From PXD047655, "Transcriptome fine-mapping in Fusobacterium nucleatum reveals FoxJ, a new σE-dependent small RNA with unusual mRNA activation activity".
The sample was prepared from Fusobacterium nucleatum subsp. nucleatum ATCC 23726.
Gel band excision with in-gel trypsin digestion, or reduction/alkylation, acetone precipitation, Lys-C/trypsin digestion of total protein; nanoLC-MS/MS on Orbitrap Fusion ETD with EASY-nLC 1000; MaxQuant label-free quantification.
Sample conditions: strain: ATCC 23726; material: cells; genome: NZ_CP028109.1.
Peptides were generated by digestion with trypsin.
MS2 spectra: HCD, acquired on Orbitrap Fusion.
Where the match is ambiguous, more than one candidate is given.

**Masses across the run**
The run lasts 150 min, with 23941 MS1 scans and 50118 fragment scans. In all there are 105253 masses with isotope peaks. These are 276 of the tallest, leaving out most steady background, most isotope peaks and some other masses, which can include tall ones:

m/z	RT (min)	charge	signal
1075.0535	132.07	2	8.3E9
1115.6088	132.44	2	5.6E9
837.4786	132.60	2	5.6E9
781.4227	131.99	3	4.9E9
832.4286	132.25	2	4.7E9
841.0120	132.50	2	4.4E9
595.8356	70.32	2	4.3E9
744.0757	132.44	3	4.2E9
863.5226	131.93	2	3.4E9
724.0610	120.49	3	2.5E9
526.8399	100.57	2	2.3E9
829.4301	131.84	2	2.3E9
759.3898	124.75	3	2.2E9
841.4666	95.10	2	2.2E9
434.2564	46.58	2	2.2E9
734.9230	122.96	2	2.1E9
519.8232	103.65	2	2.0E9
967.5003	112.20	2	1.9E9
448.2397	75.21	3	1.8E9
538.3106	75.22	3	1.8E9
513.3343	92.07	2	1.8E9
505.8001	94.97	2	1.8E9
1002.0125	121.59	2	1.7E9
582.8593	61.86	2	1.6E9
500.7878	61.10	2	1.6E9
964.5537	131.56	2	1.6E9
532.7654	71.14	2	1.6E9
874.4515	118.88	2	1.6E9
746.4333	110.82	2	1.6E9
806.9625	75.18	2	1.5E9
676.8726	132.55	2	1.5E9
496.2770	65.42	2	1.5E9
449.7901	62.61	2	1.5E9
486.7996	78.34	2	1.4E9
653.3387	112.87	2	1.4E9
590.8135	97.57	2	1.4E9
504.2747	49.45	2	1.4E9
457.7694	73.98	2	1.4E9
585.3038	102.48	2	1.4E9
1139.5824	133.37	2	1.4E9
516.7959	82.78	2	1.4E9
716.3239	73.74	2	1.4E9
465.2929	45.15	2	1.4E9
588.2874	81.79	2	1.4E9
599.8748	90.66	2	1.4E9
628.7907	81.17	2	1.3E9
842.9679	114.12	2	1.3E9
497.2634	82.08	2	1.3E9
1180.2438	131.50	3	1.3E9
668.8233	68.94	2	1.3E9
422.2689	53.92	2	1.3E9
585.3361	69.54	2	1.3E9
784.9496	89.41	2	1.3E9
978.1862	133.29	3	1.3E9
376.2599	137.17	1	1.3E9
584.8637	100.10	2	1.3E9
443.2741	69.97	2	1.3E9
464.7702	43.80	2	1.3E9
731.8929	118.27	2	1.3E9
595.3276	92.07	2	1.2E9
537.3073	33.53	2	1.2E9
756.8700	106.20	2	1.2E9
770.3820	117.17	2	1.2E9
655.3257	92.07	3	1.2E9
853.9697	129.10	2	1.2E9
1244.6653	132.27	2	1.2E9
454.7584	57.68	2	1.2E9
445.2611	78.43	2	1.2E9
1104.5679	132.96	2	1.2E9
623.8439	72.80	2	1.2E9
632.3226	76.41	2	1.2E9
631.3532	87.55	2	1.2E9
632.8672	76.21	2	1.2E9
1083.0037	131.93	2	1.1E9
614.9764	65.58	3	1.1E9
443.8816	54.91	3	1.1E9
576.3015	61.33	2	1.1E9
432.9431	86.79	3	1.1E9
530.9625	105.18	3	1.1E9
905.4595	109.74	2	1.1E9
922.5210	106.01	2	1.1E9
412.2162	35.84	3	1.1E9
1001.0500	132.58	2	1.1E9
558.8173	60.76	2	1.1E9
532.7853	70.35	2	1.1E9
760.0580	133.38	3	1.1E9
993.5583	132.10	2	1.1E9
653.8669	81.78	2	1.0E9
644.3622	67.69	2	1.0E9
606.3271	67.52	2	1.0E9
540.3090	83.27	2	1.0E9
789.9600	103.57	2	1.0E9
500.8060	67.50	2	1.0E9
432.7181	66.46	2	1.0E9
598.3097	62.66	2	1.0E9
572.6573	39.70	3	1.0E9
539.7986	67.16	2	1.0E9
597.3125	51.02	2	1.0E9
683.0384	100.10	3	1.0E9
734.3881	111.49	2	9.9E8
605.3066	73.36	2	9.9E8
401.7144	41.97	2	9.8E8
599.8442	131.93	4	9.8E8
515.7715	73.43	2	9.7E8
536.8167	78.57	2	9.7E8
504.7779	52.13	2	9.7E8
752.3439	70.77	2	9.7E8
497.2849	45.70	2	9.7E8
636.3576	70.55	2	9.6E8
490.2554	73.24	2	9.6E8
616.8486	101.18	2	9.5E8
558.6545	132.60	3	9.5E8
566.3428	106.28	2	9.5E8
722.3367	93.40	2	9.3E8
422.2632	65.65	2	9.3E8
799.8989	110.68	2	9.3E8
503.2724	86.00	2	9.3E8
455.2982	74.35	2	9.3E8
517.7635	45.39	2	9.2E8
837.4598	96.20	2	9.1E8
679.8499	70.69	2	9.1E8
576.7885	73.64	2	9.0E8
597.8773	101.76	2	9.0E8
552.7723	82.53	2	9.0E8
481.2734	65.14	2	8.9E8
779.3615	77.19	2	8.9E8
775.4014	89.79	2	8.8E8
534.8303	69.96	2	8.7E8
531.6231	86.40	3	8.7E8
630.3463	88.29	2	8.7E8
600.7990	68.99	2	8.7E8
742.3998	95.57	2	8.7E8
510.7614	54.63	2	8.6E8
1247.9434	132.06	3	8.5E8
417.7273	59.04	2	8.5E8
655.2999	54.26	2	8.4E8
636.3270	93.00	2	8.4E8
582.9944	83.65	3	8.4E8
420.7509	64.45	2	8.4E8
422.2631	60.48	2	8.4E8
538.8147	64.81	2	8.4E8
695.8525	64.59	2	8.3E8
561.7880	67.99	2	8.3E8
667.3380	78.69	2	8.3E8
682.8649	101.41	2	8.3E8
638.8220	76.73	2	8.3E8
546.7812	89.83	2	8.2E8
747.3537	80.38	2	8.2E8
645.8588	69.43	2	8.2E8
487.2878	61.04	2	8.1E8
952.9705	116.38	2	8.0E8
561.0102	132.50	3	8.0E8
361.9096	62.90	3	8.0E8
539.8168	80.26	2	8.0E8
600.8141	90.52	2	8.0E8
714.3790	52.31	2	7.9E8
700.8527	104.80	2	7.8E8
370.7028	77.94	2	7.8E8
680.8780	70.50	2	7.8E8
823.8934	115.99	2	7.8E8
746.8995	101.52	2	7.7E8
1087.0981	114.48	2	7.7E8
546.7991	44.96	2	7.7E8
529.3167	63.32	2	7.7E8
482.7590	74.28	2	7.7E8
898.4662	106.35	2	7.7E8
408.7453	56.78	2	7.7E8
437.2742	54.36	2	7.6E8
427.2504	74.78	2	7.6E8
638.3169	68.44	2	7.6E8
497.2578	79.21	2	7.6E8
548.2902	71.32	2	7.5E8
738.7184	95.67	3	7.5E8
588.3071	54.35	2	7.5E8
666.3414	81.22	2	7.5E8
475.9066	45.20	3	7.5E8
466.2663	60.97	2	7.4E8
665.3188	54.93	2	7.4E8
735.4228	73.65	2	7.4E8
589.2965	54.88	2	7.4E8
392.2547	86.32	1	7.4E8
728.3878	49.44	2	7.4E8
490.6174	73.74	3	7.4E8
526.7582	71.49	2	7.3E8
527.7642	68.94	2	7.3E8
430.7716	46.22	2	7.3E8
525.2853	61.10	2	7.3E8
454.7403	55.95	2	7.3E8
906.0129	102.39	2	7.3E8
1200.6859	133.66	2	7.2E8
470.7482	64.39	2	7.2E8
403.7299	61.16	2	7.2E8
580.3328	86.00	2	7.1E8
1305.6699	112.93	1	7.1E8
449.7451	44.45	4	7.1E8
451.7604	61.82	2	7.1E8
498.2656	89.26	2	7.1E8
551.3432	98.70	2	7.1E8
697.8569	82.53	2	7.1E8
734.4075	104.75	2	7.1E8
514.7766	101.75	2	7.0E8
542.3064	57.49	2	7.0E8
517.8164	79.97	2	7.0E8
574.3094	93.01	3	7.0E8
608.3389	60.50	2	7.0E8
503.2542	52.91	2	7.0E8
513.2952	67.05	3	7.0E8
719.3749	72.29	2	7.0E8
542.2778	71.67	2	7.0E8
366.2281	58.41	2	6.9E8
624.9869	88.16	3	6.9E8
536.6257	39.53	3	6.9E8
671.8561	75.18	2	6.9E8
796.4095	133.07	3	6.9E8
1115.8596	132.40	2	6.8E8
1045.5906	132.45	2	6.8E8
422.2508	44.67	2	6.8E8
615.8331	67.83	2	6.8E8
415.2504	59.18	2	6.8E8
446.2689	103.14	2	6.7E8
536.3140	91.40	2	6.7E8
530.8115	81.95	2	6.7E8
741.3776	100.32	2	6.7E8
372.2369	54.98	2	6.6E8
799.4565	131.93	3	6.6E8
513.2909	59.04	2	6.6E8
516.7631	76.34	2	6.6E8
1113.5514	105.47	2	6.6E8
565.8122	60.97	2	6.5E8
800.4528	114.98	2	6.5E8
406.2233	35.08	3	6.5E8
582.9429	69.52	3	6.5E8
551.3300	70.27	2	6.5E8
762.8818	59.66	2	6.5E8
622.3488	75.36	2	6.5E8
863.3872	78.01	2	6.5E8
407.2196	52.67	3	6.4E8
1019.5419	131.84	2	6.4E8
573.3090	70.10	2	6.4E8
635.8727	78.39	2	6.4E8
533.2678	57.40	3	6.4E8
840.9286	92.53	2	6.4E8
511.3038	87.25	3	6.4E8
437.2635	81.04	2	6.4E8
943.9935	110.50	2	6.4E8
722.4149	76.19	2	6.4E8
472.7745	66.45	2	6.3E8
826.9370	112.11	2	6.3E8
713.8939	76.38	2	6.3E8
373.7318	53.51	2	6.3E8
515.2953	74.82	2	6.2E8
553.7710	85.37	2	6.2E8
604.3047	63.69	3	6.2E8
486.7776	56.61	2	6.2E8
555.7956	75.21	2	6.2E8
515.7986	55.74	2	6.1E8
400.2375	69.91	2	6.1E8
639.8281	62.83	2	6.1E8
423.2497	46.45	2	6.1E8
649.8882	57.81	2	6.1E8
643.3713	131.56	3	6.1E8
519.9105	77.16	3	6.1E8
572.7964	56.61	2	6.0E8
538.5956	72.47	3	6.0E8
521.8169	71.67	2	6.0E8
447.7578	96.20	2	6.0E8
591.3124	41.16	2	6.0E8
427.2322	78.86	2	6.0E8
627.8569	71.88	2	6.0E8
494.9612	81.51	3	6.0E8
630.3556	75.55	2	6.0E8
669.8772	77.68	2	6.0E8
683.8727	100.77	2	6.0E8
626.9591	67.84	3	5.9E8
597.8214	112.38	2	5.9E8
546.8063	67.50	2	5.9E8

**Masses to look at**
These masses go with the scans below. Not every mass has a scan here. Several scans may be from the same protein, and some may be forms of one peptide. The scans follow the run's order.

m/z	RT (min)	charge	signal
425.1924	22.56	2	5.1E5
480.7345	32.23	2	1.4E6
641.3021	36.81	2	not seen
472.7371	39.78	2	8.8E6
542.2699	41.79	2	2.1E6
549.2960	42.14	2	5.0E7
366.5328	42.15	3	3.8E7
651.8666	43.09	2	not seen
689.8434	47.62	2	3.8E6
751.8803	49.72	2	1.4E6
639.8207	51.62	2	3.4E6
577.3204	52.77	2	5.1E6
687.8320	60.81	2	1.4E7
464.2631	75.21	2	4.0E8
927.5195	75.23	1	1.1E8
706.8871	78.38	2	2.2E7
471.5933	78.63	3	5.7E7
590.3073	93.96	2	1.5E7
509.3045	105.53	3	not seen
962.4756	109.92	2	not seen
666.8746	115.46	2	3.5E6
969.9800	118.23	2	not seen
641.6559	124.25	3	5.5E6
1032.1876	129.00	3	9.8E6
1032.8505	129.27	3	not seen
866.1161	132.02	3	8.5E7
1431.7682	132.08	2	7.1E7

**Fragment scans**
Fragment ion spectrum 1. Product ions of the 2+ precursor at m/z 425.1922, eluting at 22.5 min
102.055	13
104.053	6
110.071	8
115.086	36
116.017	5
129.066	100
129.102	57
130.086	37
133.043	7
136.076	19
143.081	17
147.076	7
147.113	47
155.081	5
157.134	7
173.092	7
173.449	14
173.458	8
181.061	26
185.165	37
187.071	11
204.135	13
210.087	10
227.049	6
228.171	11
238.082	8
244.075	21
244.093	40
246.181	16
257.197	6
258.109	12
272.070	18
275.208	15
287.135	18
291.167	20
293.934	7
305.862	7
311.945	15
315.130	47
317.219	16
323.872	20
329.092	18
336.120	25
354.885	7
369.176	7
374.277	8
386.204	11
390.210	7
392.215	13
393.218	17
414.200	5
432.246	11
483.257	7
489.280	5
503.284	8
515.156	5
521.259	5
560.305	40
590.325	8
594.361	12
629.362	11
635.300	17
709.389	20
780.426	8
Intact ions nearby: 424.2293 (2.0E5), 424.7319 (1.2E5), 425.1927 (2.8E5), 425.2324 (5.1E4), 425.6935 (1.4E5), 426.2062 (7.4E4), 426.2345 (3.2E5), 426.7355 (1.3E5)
Plausible peptides:
1. EC(+57.02)GADAVK (0.99)
Source protein: Pseudaminic acid synthase (pseI, D5RFF8)
Fragment annotation: 102.055 -> a1, 129.102 -> y1-H2O, 130.086 -> y1-NH3, 133.043 -> C(cam) immonium, 147.113 -> y1, 228.171 -> y2-H2O, 244.093 -> int(GAD), 246.181 -> y2, 258.109 -> int(ADA), 272.070 -> b2-H2O, 315.130 -> int(GADA), 317.219 -> y3, 329.092 -> b3-H2O, 432.246 -> y4, 503.284 -> y5, 515.156 -> b5-H2O, 560.305 -> y6
Looks chimeric with: LVNETSGK (2+, m/z 424.23): 204.135 -> y2, 291.167 -> y3, 392.215 -> y4, 521.259 -> y5, 635.300 -> y6

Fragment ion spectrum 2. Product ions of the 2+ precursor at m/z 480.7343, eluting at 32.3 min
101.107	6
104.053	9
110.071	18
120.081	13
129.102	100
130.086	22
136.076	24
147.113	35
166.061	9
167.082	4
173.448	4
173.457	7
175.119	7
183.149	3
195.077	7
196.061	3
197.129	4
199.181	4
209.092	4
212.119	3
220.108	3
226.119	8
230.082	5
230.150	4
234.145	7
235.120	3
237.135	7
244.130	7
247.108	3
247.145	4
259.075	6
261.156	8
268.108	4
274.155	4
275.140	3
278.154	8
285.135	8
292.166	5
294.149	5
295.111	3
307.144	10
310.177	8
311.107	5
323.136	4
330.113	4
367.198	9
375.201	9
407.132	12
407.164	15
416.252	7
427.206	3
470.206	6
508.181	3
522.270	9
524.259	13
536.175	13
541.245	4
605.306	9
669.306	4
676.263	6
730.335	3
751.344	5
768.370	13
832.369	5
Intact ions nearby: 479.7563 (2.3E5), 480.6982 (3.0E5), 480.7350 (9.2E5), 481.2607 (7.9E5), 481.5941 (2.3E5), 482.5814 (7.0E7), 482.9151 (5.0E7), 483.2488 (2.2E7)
Plausible peptides:
1. KYM(+15.99)FNNK (0.99)
Source protein: Pseudaminic acid synthase (pseI, D5RFF8)
Fragment annotation: 101.107 -> a1, 104.053 -> M immonium, 120.081 -> F immonium, 129.102 -> y1-H2O, 130.086 -> y1-NH3, 136.076 -> Y immonium, 147.113 -> y1, 244.130 -> y2-NH3, 261.156 -> y2, 274.155 -> b2-H2O, 275.140 -> b2-NH3, 292.166 -> b2, 375.201 -> y3, 522.270 -> y4, 605.306 -> y5-CH4SO, 669.306 -> y5, 768.370 -> y6-CH4SO, 832.369 -> y6

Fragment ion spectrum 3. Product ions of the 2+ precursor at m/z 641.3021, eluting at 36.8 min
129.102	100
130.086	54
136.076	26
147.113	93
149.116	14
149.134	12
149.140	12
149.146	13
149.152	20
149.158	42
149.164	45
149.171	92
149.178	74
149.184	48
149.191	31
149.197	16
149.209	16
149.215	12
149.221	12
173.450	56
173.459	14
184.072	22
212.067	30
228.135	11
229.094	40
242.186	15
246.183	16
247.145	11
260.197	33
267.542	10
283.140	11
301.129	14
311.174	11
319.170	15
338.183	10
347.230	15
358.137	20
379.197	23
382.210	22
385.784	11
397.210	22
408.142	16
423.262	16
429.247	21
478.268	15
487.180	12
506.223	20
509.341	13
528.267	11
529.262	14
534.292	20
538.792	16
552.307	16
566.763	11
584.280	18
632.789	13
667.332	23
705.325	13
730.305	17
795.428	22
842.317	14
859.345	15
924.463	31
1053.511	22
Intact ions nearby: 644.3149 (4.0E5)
Plausible peptides:
1. NNEEKDEYLK (0.99)
Source protein: dTMP kinase (tmk, D5RBS9)
Fragment annotation: 129.102 -> y1-H2O, 130.086 -> y1-NH3, 136.076 -> Y immonium, 147.113 -> y1, 212.067 -> b2-NH3, 229.094 -> b2, 242.186 -> y2-H2O, 260.197 -> y2, 358.137 -> b3, 408.142 -> int(DEY), 423.262 -> y3, 487.180 -> b4, 534.292 -> y4-H2O, 552.307 -> y4, 584.280 -> y9(2+), 632.789 -> p-NH3(2+), 667.332 -> y5, 730.305 -> b6, 795.428 -> y6, 842.317 -> b7-NH3, 859.345 -> b7, 924.463 -> y7, 1053.511 -> y8

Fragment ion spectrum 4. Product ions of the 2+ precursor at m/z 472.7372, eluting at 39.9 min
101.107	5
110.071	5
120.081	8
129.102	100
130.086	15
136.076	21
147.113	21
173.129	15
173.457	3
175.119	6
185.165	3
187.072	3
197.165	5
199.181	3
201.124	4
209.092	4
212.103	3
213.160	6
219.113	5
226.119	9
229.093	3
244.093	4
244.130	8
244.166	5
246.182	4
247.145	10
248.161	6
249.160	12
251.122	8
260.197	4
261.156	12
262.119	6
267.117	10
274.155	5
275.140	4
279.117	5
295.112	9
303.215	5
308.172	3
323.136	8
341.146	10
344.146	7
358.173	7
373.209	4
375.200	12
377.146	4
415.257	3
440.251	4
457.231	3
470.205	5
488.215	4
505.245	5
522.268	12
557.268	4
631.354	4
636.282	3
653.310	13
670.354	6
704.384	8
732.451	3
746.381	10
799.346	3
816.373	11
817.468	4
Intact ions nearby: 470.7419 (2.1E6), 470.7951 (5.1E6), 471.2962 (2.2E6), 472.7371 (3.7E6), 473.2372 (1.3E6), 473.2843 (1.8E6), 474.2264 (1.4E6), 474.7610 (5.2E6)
Relative to scan 2, the neutral mass is about 15.99 Da lighter. Recurring here: that scan's y1, y2, y3 and y4. Moved by the same mass: scan 2's y5 to 653.310, y6 to 816.373.
Plausible peptides:
1. KYMFNNK (0.99)
Source protein: Pseudaminic acid synthase (pseI, D5RFF8)
Fragment annotation: 101.107 -> a1, 120.081 -> F immonium, 129.102 -> y1-H2O, 130.086 -> y1-NH3, 136.076 -> Y immonium, 147.113 -> y1, 244.130 -> y2-NH3, 261.156 -> y2, 274.155 -> b2-H2O, 275.140 -> b2-NH3, 358.173 -> y3-NH3, 375.200 -> y3, 505.245 -> y4-NH3, 522.268 -> y4, 636.282 -> y5-NH3, 653.310 -> y5, 799.346 -> y6-NH3, 816.373 -> y6

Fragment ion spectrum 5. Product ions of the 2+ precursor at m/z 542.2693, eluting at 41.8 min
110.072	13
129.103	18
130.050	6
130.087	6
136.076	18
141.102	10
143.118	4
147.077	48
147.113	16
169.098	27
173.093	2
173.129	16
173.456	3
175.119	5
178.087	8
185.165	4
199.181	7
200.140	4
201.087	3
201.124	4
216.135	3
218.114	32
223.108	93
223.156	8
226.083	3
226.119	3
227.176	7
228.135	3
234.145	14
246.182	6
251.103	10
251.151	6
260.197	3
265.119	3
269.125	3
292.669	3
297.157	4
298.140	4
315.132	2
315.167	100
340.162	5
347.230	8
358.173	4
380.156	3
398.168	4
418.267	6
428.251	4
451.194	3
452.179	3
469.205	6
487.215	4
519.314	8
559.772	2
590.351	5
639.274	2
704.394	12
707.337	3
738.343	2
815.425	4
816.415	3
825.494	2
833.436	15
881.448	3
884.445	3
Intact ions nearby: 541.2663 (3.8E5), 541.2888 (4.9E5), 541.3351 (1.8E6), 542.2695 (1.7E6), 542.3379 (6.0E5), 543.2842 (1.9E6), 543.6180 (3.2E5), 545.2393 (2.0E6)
Plausible peptides:
1. SYENATAISK (0.99)
Source protein: dTMP kinase (tmk, D5RBS9)
Fragment annotation: 129.103 -> y1-H2O, 130.087 -> y1-NH3, 136.076 -> Y immonium, 147.113 -> y1, 216.135 -> y2-H2O, 223.108 -> a2, 234.145 -> y2, 251.103 -> b2, 315.132 -> int(ENA), 347.230 -> y3, 358.173 -> int(NATA), 418.267 -> y4, 519.314 -> y5, 590.351 -> y6, 704.394 -> y7, 815.425 -> y8-H2O, 816.415 -> y8-NH3, 833.436 -> y8

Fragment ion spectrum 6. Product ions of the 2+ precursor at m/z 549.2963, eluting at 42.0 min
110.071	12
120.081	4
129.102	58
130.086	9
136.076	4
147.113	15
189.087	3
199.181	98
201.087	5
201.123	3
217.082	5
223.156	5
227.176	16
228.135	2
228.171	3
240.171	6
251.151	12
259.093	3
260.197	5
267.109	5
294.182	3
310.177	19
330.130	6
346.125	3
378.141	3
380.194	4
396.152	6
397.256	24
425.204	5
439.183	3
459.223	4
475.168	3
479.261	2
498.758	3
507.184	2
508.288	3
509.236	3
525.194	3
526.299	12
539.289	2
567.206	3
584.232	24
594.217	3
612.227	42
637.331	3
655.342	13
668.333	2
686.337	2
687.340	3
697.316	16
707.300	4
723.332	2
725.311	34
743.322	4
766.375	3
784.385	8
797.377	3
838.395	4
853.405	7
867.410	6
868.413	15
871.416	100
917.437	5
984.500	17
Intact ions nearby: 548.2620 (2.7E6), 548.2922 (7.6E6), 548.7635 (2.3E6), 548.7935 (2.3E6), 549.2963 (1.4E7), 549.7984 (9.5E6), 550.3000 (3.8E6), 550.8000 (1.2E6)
Plausible peptides:
1. IISEEEHLK (0.99)
Source protein: Pseudaminic acid synthase (pseI, D5RFF8)
Fragment annotation: 110.071 -> H immonium, 129.102 -> y1-H2O, 130.086 -> y1-NH3, 147.113 -> y1, 189.087 -> int(SE-CO), 199.181 -> a2, 201.123 -> int(IS), 217.082 -> int(SE), 223.156 -> int(HL-CO), 227.176 -> b2, 251.151 -> int(HL), 259.093 -> int(EE), 260.197 -> y2, 267.109 -> int(EH), 346.125 -> int(SEE), 378.141 -> int(EEH-H2O), 380.194 -> int(EHL), 396.152 -> int(EEH), 397.256 -> y3, 475.168 -> int(SEEE), 508.288 -> y4-H2O, 509.236 -> int(EEHL), 525.194 -> int(EEEH), 526.299 -> y4, 637.331 -> y5-H2O, 655.342 -> y5, 766.375 -> y6-H2O, 784.385 -> y6, 838.395 -> b7, 853.405 -> y7-H2O, 871.416 -> y7, 984.500 -> y8

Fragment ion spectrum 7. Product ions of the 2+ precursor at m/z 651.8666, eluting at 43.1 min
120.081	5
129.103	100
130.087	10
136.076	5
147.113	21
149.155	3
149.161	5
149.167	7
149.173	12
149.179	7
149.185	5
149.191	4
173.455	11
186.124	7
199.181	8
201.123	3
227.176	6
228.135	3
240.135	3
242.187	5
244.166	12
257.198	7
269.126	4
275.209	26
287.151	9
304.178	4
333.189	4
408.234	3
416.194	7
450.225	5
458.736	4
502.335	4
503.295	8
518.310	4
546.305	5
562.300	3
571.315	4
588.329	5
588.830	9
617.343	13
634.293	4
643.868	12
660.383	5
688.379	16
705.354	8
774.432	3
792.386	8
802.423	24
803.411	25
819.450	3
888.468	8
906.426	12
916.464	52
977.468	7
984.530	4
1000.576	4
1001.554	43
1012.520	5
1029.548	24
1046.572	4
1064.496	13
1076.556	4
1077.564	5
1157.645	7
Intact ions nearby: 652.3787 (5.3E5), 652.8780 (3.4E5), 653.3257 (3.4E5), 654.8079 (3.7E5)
Plausible peptides:
1. ILNSTLEEQKK (0.55)
Source protein: Pseudaminic acid synthase (pseI, D5RFF8), if the peptide is right
Fragment annotation: 129.103 -> y1-H2O, 130.087 -> y1-NH3, 147.113 -> y1, 199.181 -> a2, 227.176 -> b2, 257.198 -> y2-H2O, 275.209 -> y2, 774.432 -> y6, 1076.556 -> y9

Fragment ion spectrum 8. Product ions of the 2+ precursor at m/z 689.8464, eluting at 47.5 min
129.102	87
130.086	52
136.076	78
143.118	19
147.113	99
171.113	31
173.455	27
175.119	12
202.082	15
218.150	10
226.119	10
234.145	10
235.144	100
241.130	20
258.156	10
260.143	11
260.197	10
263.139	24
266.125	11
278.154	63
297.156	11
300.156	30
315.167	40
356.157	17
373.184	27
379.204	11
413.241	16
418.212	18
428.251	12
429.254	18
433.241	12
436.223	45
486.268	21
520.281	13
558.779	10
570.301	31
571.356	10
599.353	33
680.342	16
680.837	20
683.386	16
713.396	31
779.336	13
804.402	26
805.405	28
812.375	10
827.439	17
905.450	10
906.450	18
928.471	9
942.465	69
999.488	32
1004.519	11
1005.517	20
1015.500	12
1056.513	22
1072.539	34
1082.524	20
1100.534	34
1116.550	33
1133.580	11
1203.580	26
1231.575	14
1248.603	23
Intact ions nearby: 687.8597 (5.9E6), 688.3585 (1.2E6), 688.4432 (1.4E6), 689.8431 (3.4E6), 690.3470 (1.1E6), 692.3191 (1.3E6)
Plausible peptides:
1. YVTSNMIHQASK (0.95)
Source protein: dTMP kinase (tmk, D5RBS9)
Fragment annotation: 129.102 -> y1-H2O, 130.086 -> y1-NH3, 136.076 -> Y immonium, 147.113 -> y1, 234.145 -> y2, 235.144 -> a2, 263.139 -> b2, 433.241 -> y4, 558.779 -> y10(2+), 570.301 -> y5, 680.837 -> p-H2O(2+), 683.386 -> y6, 928.471 -> y8, 1015.500 -> y9, 1116.550 -> y10
Looks chimeric with: TRDILNNDGTMK (2+, m/z 689.34): 258.156 -> b2, 278.154 -> y2, 373.184 -> b3, 379.204 -> y3, 436.223 -> y4, 486.268 -> b4, 599.353 -> b5, 713.396 -> b6, 779.336 -> y7, 827.439 -> b7, 942.465 -> b8, 999.488 -> b9, 1100.534 -> b10, 1231.575 -> b11

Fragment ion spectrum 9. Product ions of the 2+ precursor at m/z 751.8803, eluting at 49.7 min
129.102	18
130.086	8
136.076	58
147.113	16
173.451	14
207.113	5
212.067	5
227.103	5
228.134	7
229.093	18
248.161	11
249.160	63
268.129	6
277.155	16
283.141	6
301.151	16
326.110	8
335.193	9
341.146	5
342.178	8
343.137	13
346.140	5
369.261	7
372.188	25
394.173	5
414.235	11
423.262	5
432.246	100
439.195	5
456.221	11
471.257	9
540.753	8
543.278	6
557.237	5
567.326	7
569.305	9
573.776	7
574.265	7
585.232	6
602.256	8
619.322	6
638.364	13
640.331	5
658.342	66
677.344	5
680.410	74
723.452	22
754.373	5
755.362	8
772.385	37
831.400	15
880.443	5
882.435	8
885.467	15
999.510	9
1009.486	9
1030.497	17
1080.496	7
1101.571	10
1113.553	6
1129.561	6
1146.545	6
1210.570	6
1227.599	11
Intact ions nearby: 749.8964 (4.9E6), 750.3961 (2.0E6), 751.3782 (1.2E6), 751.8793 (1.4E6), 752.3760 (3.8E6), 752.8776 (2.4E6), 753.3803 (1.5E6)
Plausible peptides:
1. KDIHEVNEDYLK (0.90)
Source protein: dTMP kinase (tmk, D5RBS9)
Fragment annotation: 129.102 -> y1-H2O, 130.086 -> y1-NH3, 136.076 -> Y immonium, 147.113 -> y1, 227.103 -> b2-NH3, 423.262 -> y3, 540.753 -> b9(2+), 573.776 -> y9(2+), 880.443 -> y7, 1009.486 -> y8, 1080.496 -> b9, 1146.545 -> y9
Looks chimeric with: YINNNINPEPSTK (2+, m/z 752.38): 248.161 -> y2, 277.155 -> b2, 335.193 -> y3, 432.246 -> y4, 658.342 -> y6, 772.385 -> y7, 885.467 -> y8, 999.510 -> y9, 1113.553 -> y10, 1227.599 -> y11

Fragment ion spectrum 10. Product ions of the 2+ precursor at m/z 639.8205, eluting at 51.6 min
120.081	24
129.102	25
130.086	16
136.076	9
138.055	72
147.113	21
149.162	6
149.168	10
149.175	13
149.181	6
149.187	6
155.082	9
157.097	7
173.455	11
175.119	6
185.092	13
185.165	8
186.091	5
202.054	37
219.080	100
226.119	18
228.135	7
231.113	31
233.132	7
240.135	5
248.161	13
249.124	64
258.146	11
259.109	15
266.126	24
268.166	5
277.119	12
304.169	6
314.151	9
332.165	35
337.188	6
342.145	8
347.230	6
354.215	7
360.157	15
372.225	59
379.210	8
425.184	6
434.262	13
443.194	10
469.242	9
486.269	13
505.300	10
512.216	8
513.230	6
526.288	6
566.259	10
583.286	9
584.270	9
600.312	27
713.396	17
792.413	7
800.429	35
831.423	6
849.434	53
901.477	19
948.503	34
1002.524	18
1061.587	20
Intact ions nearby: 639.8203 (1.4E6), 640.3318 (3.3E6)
Plausible peptides:
1. EFTTSINNPQK (0.99)
Source protein: Divergent AAA domain protein (HMPREF0397_0771, D5RC36)
Fragment annotation: 120.081 -> F immonium, 129.102 -> y1-H2O, 130.086 -> y1-NH3, 147.113 -> y1, 249.124 -> a2, 258.146 -> y2-NH3, 259.109 -> b2-H2O, 277.119 -> b2, 354.215 -> y3-H2O, 360.157 -> b3-H2O, 372.225 -> y3, 469.242 -> y4-NH3, 486.269 -> y4, 583.286 -> y5-NH3, 600.312 -> y5, 713.396 -> y6, 800.429 -> y7, 901.477 -> y8, 1002.524 -> y9
Looks chimeric with: AM(+15.99)IVGGTEASVTK (2+, m/z 640.33): 219.080 -> b2, 248.161 -> y2, 332.165 -> b3, 347.230 -> y3, 434.262 -> y4, 505.300 -> y5, 792.413 -> y8, 849.434 -> y9, 948.503 -> y10, 1061.587 -> y11

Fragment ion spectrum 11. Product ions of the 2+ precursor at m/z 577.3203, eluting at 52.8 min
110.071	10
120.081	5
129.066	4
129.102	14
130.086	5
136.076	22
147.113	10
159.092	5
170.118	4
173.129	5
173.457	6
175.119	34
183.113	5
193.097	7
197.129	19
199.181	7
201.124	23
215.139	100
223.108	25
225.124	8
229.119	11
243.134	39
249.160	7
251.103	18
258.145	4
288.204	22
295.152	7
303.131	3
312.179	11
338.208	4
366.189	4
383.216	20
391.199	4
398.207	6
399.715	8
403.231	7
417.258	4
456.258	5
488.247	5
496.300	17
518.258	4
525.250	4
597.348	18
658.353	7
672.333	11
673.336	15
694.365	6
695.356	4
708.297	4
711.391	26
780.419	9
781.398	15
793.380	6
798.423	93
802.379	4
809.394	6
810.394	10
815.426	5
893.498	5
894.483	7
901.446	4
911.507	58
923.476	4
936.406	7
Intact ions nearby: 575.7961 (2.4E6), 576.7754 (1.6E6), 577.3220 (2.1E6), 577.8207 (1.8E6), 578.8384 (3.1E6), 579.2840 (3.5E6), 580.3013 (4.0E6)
Plausible peptides:
1. EIISNTLAHR (0.99)
Source protein: Divergent AAA domain protein (HMPREF0397_0771, D5RC36)
Fragment annotation: 110.071 -> H immonium, 173.129 -> int(IS-CO), 175.119 -> y1, 183.113 -> int(IS-H2O), 201.124 -> int(IS), 215.139 -> a2, 225.124 -> b2-H2O, 243.134 -> b2, 295.152 -> y2-NH3, 303.131 -> int(SNT), 312.179 -> y2, 338.208 -> b3-H2O, 366.189 -> y3-NH3, 383.216 -> y3, 391.199 -> y7-NH3(2+), 399.715 -> y7(2+), 456.258 -> y8(2+), 496.300 -> y4, 597.348 -> y5, 694.365 -> y6-NH3, 711.391 -> y6, 780.419 -> y7-H2O, 781.398 -> y7-NH3, 798.423 -> y7, 893.498 -> y8-H2O, 894.483 -> y8-NH3, 911.507 -> y8

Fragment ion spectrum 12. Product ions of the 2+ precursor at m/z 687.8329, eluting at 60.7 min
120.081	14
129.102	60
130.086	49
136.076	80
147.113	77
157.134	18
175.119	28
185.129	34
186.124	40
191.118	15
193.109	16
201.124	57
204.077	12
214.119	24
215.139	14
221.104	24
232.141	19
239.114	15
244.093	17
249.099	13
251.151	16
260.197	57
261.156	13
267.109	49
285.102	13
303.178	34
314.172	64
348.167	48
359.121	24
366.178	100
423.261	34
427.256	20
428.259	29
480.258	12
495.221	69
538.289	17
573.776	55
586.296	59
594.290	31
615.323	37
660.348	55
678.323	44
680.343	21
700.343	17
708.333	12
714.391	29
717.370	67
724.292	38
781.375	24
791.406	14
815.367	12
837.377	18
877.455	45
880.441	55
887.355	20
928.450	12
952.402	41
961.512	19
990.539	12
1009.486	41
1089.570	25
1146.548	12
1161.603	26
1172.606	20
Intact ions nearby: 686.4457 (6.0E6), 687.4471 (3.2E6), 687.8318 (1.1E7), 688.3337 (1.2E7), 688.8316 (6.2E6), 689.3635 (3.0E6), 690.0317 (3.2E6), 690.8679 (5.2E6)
Compared with scan 9, this peptide measures about 128.09 Da lighter. The peaks in common include scan 9's y1, y3, y7, y8, y9 and y9(2+). Moved by the same mass: that scan's b9 to 952.402 (b8 here).
Plausible peptides:
1. DIHEVNEDYLK (0.99)
Source protein: dTMP kinase (tmk, D5RBS9)
Fragment annotation: 129.102 -> y1-H2O, 130.086 -> y1-NH3, 136.076 -> Y immonium, 147.113 -> y1, 201.124 -> a2, 239.114 -> int(HE-CO), 244.093 -> int(NE), 249.099 -> int(HE-H2O), 251.151 -> int(IH), 260.197 -> y2, 267.109 -> int(HE), 348.167 -> b3-H2O, 359.121 -> int(NED), 366.178 -> b3, 423.261 -> y3, 495.221 -> b4, 538.289 -> y4, 573.776 -> y9(2+), 594.290 -> b5, 708.333 -> b6, 781.375 -> y6, 837.377 -> b7, 880.441 -> y7, 952.402 -> b8, 1009.486 -> y8, 1146.548 -> y9
Looks chimeric with: NVGNIYVGASQPR (2+, m/z 687.86): 175.119 -> y1, 214.119 -> b2, 615.323 -> y6, 714.391 -> y7, 877.455 -> y8, 990.539 -> y9, 1161.603 -> y11

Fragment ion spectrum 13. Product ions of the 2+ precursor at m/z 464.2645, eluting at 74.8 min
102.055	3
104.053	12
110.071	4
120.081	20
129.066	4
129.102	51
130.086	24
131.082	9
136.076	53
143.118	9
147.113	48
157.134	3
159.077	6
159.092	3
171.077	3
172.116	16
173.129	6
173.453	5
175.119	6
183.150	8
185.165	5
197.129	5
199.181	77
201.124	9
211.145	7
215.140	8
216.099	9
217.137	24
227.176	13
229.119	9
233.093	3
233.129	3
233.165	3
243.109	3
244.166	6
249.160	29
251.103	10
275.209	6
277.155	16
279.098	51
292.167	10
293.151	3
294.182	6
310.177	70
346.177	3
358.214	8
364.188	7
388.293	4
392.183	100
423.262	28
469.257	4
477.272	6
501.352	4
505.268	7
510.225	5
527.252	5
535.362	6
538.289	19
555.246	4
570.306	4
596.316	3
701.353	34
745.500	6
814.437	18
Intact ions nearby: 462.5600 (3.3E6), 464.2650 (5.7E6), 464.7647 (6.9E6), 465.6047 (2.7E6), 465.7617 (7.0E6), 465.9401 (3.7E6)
Plausible peptides:
1. ILYDLYK (0.99)
Source protein: Pseudaminic acid synthase (pseI, D5RFF8)
Fragment annotation: 129.102 -> y1-H2O, 130.086 -> y1-NH3, 136.076 -> Y immonium, 147.113 -> y1, 199.181 -> a2, 201.124 -> int(DL-CO), 227.176 -> b2, 229.119 -> int(DL), 249.160 -> int(LY-CO), 251.103 -> int(YD-CO), 277.155 -> int(LY), 279.098 -> int(YD), 292.167 -> y2-H2O, 293.151 -> y2-NH3, 310.177 -> y2, 392.183 -> int(LYD), 423.262 -> y3, 477.272 -> a4, 505.268 -> b4, 538.289 -> y4, 555.246 -> int(YDLY), 701.353 -> y5, 814.437 -> y6

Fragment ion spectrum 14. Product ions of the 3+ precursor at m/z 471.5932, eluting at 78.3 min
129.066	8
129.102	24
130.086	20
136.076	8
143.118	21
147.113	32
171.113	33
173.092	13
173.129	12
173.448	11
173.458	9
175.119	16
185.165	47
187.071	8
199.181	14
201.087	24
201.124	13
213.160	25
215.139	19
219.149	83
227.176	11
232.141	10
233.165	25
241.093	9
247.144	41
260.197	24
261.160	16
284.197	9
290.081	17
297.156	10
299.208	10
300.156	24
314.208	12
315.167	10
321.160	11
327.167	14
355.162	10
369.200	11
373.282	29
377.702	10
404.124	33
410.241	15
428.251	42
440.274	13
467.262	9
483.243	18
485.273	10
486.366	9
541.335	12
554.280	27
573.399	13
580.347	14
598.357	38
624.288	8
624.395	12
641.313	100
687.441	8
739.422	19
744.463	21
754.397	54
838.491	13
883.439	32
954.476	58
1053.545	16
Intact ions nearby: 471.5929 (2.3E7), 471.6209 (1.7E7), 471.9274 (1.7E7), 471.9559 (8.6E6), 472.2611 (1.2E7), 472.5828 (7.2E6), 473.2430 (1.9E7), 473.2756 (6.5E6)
Plausible peptides:
1. VFIVAEISANHGR (0.99)
Source protein: Pseudaminic acid synthase (pseI, D5RFF8)
Fragment annotation: 175.119 -> y1, 219.149 -> a2, 232.141 -> y2, 247.144 -> b2, 284.197 -> int(IVA), 300.156 -> int(VAE), 321.160 -> y6(2+), 369.200 -> y3, 377.702 -> y7(2+), 483.243 -> y4, 554.280 -> y5, 624.288 -> y6-NH3, 641.313 -> y6, 754.397 -> y7, 883.439 -> y8, 954.476 -> y9, 1053.545 -> y10
Looks chimeric with: KGIELGAGNSILIK (3+, m/z 471.62): 147.113 -> y1, 260.197 -> y2, 299.208 -> b3, 373.282 -> y3, 428.251 -> b4, 486.366 -> y4, 541.335 -> b5, 573.399 -> y5, 598.357 -> b6, 687.441 -> y6, 744.463 -> y7

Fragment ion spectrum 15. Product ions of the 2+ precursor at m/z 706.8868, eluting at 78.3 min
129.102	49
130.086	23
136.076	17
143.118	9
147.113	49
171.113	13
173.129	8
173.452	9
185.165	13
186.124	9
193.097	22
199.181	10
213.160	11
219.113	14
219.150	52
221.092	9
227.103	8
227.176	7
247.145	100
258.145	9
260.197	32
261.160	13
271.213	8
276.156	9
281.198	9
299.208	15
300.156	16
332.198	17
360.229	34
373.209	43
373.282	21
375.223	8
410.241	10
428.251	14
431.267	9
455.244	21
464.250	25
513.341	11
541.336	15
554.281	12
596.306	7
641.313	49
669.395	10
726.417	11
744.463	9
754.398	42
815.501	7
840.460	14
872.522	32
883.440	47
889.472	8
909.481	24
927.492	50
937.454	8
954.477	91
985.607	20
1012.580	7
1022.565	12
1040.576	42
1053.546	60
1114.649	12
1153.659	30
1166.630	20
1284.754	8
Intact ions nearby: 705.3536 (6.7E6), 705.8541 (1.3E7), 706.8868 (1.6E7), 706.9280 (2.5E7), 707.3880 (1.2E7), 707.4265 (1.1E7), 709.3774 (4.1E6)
The same neutral mass as scan 14, in a different charge state and at about the same time. The peaks in common include that scan's b2, y5, y6, y7, y8, y9 and y10.
Plausible peptides:
1. VFIVAEISANHGR (0.99)
Source protein: Pseudaminic acid synthase (pseI, D5RFF8)
Fragment annotation: 219.150 -> a2, 247.145 -> b2, 300.156 -> int(VAE), 360.229 -> b3, 431.267 -> int(FIVA), 554.281 -> y5, 641.313 -> y6, 754.398 -> y7, 883.440 -> y8, 937.454 -> y9-NH3, 954.477 -> y9, 1053.546 -> y10, 1166.630 -> y11
Looks chimeric with: KGIELGAGNSILIK (2+, m/z 706.93): 147.113 -> y1, 186.124 -> b2, 260.197 -> y2, 299.208 -> b3, 373.282 -> y3, 428.251 -> b4, 541.336 -> b5, 669.395 -> b7, 726.417 -> b8, 744.463 -> y7, 815.501 -> y8, 840.460 -> b9, 872.522 -> y9, 927.492 -> b10, 985.607 -> y10, 1040.576 -> b11, 1114.649 -> y11, 1153.659 -> b12, 1284.754 -> y13

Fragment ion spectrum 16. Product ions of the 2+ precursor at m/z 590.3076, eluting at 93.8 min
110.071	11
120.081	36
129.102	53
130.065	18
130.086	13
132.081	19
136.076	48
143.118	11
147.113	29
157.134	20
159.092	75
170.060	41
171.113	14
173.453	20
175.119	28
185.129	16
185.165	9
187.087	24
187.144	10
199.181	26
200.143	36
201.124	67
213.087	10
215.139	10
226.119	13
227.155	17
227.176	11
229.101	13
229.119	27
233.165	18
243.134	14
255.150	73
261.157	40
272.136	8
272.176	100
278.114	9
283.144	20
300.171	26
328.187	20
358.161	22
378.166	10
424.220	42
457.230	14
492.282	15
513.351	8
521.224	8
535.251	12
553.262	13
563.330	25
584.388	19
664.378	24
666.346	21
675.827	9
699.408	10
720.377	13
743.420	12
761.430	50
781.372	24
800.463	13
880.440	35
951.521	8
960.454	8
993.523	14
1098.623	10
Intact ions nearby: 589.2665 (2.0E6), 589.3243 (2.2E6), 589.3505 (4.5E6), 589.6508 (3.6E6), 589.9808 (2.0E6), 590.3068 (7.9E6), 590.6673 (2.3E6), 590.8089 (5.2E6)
Plausible peptides:
1. WLVDLEYNK (0.99)
Source protein: dTMP kinase (tmk, D5RBS9)
Fragment annotation: 129.102 -> y1-H2O, 130.086 -> y1-NH3, 136.076 -> Y immonium, 147.113 -> y1, 159.092 -> W immonium, 261.157 -> y2, 272.176 -> a2, 300.171 -> b2, 328.187 -> int(LVD), 358.161 -> int(DLE), 424.220 -> y3, 457.230 -> int(VDLE), 521.224 -> int(DLEY), 535.251 -> y4-H2O, 553.262 -> y4, 666.346 -> y5, 781.372 -> y6, 880.440 -> y7, 993.523 -> y8

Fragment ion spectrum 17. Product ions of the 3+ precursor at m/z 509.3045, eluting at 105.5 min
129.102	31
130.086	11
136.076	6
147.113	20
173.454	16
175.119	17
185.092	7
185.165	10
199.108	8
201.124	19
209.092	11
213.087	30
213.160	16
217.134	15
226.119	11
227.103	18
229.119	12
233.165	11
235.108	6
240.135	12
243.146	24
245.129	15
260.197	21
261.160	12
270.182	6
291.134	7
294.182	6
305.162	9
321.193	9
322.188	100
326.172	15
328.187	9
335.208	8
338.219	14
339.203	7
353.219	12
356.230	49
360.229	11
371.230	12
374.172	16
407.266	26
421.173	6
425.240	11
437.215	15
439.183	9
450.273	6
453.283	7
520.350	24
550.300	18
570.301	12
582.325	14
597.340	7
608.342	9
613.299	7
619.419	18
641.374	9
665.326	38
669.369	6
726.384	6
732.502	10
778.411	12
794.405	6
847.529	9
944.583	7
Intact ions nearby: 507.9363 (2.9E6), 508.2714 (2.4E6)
Plausible peptides:
1. NKIPEPDIVIFLK (0.99)
Source protein: dTMP kinase (tmk, D5RBS9)
Fragment annotation: 129.102 -> y1-H2O, 130.086 -> y1-NH3, 147.113 -> y1, 226.119 -> b2-NH3, 243.146 -> b2, 260.197 -> y2, 326.172 -> int(PDI), 328.187 -> int(DIV), 338.219 -> b3-H2O, 339.203 -> b3-NH3, 356.230 -> b3, 360.229 -> int(VIF), 407.266 -> y3, 425.240 -> int(PDIV), 439.183 -> int(PEPD), 453.283 -> b4, 520.350 -> y4, 582.325 -> b5, 619.419 -> y5, 732.502 -> y6, 794.405 -> b7, 847.529 -> y7, 944.583 -> y8
Looks chimeric with: EKIPFEIDIDFR (3+, m/z 507.94): 175.119 -> y1, 322.188 -> y2, 371.230 -> b3, 437.215 -> y3, 550.300 -> y4, 665.326 -> y5, 778.411 -> y6

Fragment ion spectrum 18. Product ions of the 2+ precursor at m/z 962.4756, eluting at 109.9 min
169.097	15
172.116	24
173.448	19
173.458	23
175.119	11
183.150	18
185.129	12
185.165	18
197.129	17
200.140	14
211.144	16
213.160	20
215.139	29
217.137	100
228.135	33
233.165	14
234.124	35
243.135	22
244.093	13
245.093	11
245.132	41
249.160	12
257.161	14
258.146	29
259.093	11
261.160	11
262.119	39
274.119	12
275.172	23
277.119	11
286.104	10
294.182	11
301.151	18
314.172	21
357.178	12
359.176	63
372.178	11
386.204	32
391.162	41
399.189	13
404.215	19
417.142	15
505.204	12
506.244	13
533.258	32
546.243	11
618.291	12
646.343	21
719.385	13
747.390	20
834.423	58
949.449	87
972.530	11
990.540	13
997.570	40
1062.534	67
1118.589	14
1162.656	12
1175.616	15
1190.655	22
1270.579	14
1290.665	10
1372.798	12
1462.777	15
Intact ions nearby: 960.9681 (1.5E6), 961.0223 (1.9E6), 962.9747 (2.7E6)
Plausible peptides:
1. MINFENILN(+0.98)STLEEQK (0.99)
Source protein: Pseudaminic acid synthase (pseI, D5RFF8)
Fragment annotation: 197.129 -> int(TL-H2O), 200.140 -> int(IN-CO), 215.139 -> int(TL), 217.137 -> a2, 228.135 -> int(IN), 234.124 -> int(NF-CO), 243.135 -> int(LE), 244.093 -> int(EN), 245.132 -> b2, 257.161 -> y2-H2O, 258.146 -> y2-NH3, 259.093 -> int(EE), 262.119 -> int(NF), 275.172 -> y2, 277.119 -> int(FE), 357.178 -> int(ENI), 359.176 -> b3, 372.178 -> int(LEE), 386.204 -> y3-H2O, 391.162 -> int(NFE), 404.215 -> y3, 505.204 -> int(NFEN), 506.244 -> b4, 533.258 -> y4, 646.343 -> y5, 747.390 -> y6, 834.423 -> y7, 949.449 -> y8, 1062.534 -> y9, 1175.616 -> y10

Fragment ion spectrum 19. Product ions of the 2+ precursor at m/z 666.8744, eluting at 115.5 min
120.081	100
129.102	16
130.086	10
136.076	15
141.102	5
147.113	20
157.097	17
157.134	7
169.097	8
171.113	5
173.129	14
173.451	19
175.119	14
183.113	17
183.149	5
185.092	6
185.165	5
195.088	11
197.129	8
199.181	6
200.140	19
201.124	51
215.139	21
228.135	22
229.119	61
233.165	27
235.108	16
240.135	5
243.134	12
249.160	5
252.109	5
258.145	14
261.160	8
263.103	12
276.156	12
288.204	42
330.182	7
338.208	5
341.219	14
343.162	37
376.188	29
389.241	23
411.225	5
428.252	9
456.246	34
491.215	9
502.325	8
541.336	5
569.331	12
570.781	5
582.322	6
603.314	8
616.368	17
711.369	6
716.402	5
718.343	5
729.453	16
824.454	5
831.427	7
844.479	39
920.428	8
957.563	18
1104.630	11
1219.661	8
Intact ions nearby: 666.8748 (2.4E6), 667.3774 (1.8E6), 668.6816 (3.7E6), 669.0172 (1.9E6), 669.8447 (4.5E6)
Plausible peptides:
1. IDFLDINIIEK (0.99)
Source protein: Divergent AAA domain protein (HMPREF0397_0771, D5RC36)
Fragment annotation: 120.081 -> F immonium, 129.102 -> y1-H2O, 130.086 -> y1-NH3, 147.113 -> y1, 200.140 -> int(IN-CO), 201.124 -> a2, 215.139 -> int(IE-CO), 228.135 -> int(IN), 229.119 -> b2, 233.165 -> int(FL-CO), 235.108 -> int(DF-CO), 243.134 -> int(IE), 258.145 -> y2-H2O, 261.160 -> int(FL), 263.103 -> int(DF), 276.156 -> y2, 341.219 -> int(INI), 343.162 -> int(DIN), 376.188 -> b3, 389.241 -> y3, 456.246 -> int(LDIN), 491.215 -> int(DFLD), 502.325 -> y4, 616.368 -> y5, 729.453 -> y6, 831.427 -> b7, 844.479 -> y7, 957.563 -> y8, 1104.630 -> y9, 1219.661 -> y10

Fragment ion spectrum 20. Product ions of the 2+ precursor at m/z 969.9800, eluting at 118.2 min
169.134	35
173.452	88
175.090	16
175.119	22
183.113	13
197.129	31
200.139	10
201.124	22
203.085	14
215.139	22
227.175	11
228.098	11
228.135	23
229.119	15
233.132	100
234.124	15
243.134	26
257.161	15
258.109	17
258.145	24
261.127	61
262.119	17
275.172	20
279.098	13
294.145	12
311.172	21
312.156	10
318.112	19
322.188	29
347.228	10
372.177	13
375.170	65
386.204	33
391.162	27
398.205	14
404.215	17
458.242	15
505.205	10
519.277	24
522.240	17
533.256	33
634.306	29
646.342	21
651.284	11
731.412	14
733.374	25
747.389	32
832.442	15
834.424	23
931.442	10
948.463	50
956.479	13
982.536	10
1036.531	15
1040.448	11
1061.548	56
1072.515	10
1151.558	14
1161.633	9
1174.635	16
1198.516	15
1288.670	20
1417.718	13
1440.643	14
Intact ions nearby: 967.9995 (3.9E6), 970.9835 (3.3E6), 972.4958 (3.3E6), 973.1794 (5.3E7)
Against scan 18, this peptide measures about 15.01 Da heavier. The peaks in common include scan 18's y2, y3, y4, y5, y6 and y7.
Plausible peptides:
1. M(+15.99)INFENILNSTLEEQK (0.99)
Source protein: Pseudaminic acid synthase (pseI, D5RFF8)
Fragment annotation: 197.129 -> b2-CH4SO, 200.139 -> int(IN-CO), 215.139 -> int(TL), 227.175 -> int(IL), 228.135 -> int(IN), 233.132 -> a2, 234.124 -> int(NF-CO), 243.134 -> int(LE), 257.161 -> y2-H2O, 258.109 -> int(EQ), 258.145 -> y2-NH3, 261.127 -> b2, 262.119 -> int(NF), 275.172 -> y2, 311.172 -> b3-CH4SO, 372.177 -> int(LEE), 375.170 -> b3, 386.204 -> y3-H2O, 391.162 -> int(NFE), 404.215 -> y3, 458.242 -> b4-CH4SO, 505.205 -> int(NFEN), 522.240 -> b4, 533.256 -> y4, 646.342 -> y5, 651.284 -> b5, 747.389 -> y6, 834.424 -> y7, 931.442 -> y8-NH3, 948.463 -> y8, 1061.548 -> y9, 1174.635 -> y10, 1288.670 -> y11, 1417.718 -> y12

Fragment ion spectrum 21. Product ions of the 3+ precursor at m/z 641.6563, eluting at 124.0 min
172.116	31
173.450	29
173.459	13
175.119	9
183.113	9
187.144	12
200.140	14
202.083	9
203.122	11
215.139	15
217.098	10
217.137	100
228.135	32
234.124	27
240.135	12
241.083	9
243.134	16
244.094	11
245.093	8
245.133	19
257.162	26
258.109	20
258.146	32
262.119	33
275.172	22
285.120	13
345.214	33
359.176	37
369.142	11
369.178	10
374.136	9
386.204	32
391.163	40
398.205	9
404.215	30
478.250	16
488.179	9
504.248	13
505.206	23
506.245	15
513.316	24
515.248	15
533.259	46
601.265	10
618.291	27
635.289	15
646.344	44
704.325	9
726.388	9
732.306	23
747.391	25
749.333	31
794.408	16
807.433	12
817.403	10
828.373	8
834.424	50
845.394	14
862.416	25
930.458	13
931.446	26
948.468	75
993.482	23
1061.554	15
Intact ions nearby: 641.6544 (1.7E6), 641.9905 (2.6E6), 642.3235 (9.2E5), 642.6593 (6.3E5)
Compared with scan 18, the neutral mass is about 0.99 Da lighter. Shared peaks include scan 18's b3, b4, y2, y3, y4, y5, y6 and y7. Shifted by that mass: scan 18's y8 to 948.468, y9 to 1061.554.
Plausible peptides:
1. MINFENILNSTLEEQK (0.99)
Source protein: Pseudaminic acid synthase (pseI, D5RFF8)
Fragment annotation: 187.144 -> int(TL-CO), 200.140 -> int(IN-CO), 202.083 -> int(NS), 215.139 -> int(TL), 217.137 -> a2, 228.135 -> int(IN), 234.124 -> int(NF-CO), 243.134 -> int(LE), 244.094 -> int(EN), 245.133 -> b2, 257.162 -> y2-H2O, 258.109 -> int(EQ), 258.146 -> y2-NH3, 262.119 -> int(NF), 275.172 -> y2, 359.176 -> b3, 386.204 -> y3-H2O, 391.163 -> int(NFE), 404.215 -> y3, 478.250 -> a4, 504.248 -> int(INFE), 505.206 -> int(NFEN), 506.245 -> b4, 515.248 -> y4-H2O, 533.259 -> y4, 635.289 -> b5, 646.344 -> y5, 732.306 -> b6-NH3, 747.391 -> y6, 749.333 -> b6, 817.403 -> y7-NH3, 834.424 -> y7, 845.394 -> b7-NH3, 862.416 -> b7, 930.458 -> y8-H2O, 931.446 -> y8-NH3, 948.468 -> y8, 1061.554 -> y9

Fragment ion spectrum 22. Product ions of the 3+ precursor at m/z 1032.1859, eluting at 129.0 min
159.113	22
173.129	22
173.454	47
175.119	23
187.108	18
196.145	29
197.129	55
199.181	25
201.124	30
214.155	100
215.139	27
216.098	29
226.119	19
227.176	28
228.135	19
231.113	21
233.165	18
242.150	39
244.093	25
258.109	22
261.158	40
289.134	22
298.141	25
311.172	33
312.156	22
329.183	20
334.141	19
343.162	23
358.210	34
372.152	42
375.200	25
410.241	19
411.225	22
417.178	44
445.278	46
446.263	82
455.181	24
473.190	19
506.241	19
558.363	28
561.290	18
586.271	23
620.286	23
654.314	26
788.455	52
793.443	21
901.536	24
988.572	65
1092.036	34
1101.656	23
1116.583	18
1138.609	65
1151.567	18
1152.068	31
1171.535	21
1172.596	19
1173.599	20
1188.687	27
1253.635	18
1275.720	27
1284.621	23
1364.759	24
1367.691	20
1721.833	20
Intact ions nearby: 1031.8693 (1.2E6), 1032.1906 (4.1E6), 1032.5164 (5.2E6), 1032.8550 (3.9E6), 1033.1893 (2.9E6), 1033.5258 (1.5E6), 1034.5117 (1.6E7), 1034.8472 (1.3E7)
Plausible peptides: unassigned

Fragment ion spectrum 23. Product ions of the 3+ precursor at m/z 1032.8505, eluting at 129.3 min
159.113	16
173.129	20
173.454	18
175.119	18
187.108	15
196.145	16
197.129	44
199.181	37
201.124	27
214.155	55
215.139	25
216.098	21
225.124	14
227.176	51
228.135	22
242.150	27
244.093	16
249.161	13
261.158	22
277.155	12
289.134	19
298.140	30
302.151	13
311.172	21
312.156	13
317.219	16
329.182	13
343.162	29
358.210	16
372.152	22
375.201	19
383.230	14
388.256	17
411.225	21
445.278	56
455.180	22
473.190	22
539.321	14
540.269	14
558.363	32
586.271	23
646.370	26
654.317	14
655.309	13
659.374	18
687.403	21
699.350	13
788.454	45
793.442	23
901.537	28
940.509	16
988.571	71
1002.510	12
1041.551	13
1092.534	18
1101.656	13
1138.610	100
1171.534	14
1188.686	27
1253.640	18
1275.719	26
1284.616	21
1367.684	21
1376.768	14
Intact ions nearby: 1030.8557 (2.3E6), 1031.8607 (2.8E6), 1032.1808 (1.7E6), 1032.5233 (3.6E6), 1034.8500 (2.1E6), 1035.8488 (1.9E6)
Plausible peptides:
1. QISVNEQIFNSISLSITREEWNMNNK with an M+2 precursor (0.45)
2. QISVNEQIFN(+0.98)SISLSITREEWNMNNK with an M+1 precursor (0.05)
3. QISVNEQIFNSISLSITREEWN(+0.98)MNNK with an M+1 precursor (0.05)
Source protein: Pseudaminic acid synthase (pseI, D5RFF8), if the peptide is right
Fragment annotation for the first candidate: 214.155 -> a2, 225.124 -> b2-NH3, 242.150 -> b2, 261.158 -> y2, 311.172 -> b3-H2O, 312.156 -> b3-NH3, 329.182 -> b3, 375.201 -> y3, 411.225 -> b4-NH3, 654.317 -> b6-NH3, 1041.551 -> b9-H2O

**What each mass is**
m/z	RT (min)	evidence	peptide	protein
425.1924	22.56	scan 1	EC(+57.02)GADAVK	pseI
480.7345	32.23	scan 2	KYM(+15.99)FNNK	pseI
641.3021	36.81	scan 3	NNEEKDEYLK	tmk
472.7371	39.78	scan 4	KYMFNNK	pseI
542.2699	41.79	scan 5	SYENATAISK	tmk
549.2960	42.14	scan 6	IISEEEHLK	pseI
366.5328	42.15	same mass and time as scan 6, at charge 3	IISEEEHLK	pseI
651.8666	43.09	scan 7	ILNSTLEEQKK (uncertain)	pseI, if the peptide is right
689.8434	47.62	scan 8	YVTSNMIHQASK	tmk
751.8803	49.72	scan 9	KDIHEVNEDYLK	tmk
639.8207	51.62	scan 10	EFTTSINNPQK	Divergent AAA domain protein (D5RC36)
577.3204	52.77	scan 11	EIISNTLAHR	Divergent AAA domain protein (D5RC36)
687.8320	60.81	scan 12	DIHEVNEDYLK	tmk
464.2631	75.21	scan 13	ILYDLYK	pseI
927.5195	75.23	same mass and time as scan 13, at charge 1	ILYDLYK	pseI
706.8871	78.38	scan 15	VFIVAEISANHGR	pseI
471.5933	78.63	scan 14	VFIVAEISANHGR	pseI
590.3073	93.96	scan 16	WLVDLEYNK	tmk
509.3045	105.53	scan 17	NKIPEPDIVIFLK	tmk
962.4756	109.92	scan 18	MINFENILN(+0.98)STLEEQK	pseI
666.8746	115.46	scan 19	IDFLDINIIEK	Divergent AAA domain protein (D5RC36)
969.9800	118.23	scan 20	M(+15.99)INFENILNSTLEEQK	pseI
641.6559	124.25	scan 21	MINFENILNSTLEEQK	pseI
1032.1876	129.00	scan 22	unassigned	-
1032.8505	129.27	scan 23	QISVNEQIFNSISLSITREEWNMNNK with an M+2 precursor (only a guess)	pseI, if the peptide is right
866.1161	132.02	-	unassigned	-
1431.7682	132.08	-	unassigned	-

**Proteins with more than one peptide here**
- Scans 1, 2, 4, 6, 13, 14, 15, 18, 20 and 21: 6 peptides of Pseudaminic acid synthase (pseI, D5RFF8). These scans cover residues 1-16, 29-44, 171-183, 197-204 and 234-240 of its 508 residues. Scans 7 and 23 may belong here too.
- Scans 3, 5, 8, 9, 12, 16 and 17: 7 peptides of dTMP kinase (tmk, D5RBS9). These scans cover residues 100-111, 114-145, 168-179 and 181-190 of its 225 residues.
- Scans 10, 11 and 19: 3 peptides of Divergent AAA domain protein (HMPREF0397_0771, D5RC36). These scans cover residues 70-80, 157-167 and 288-297 of its 477 residues.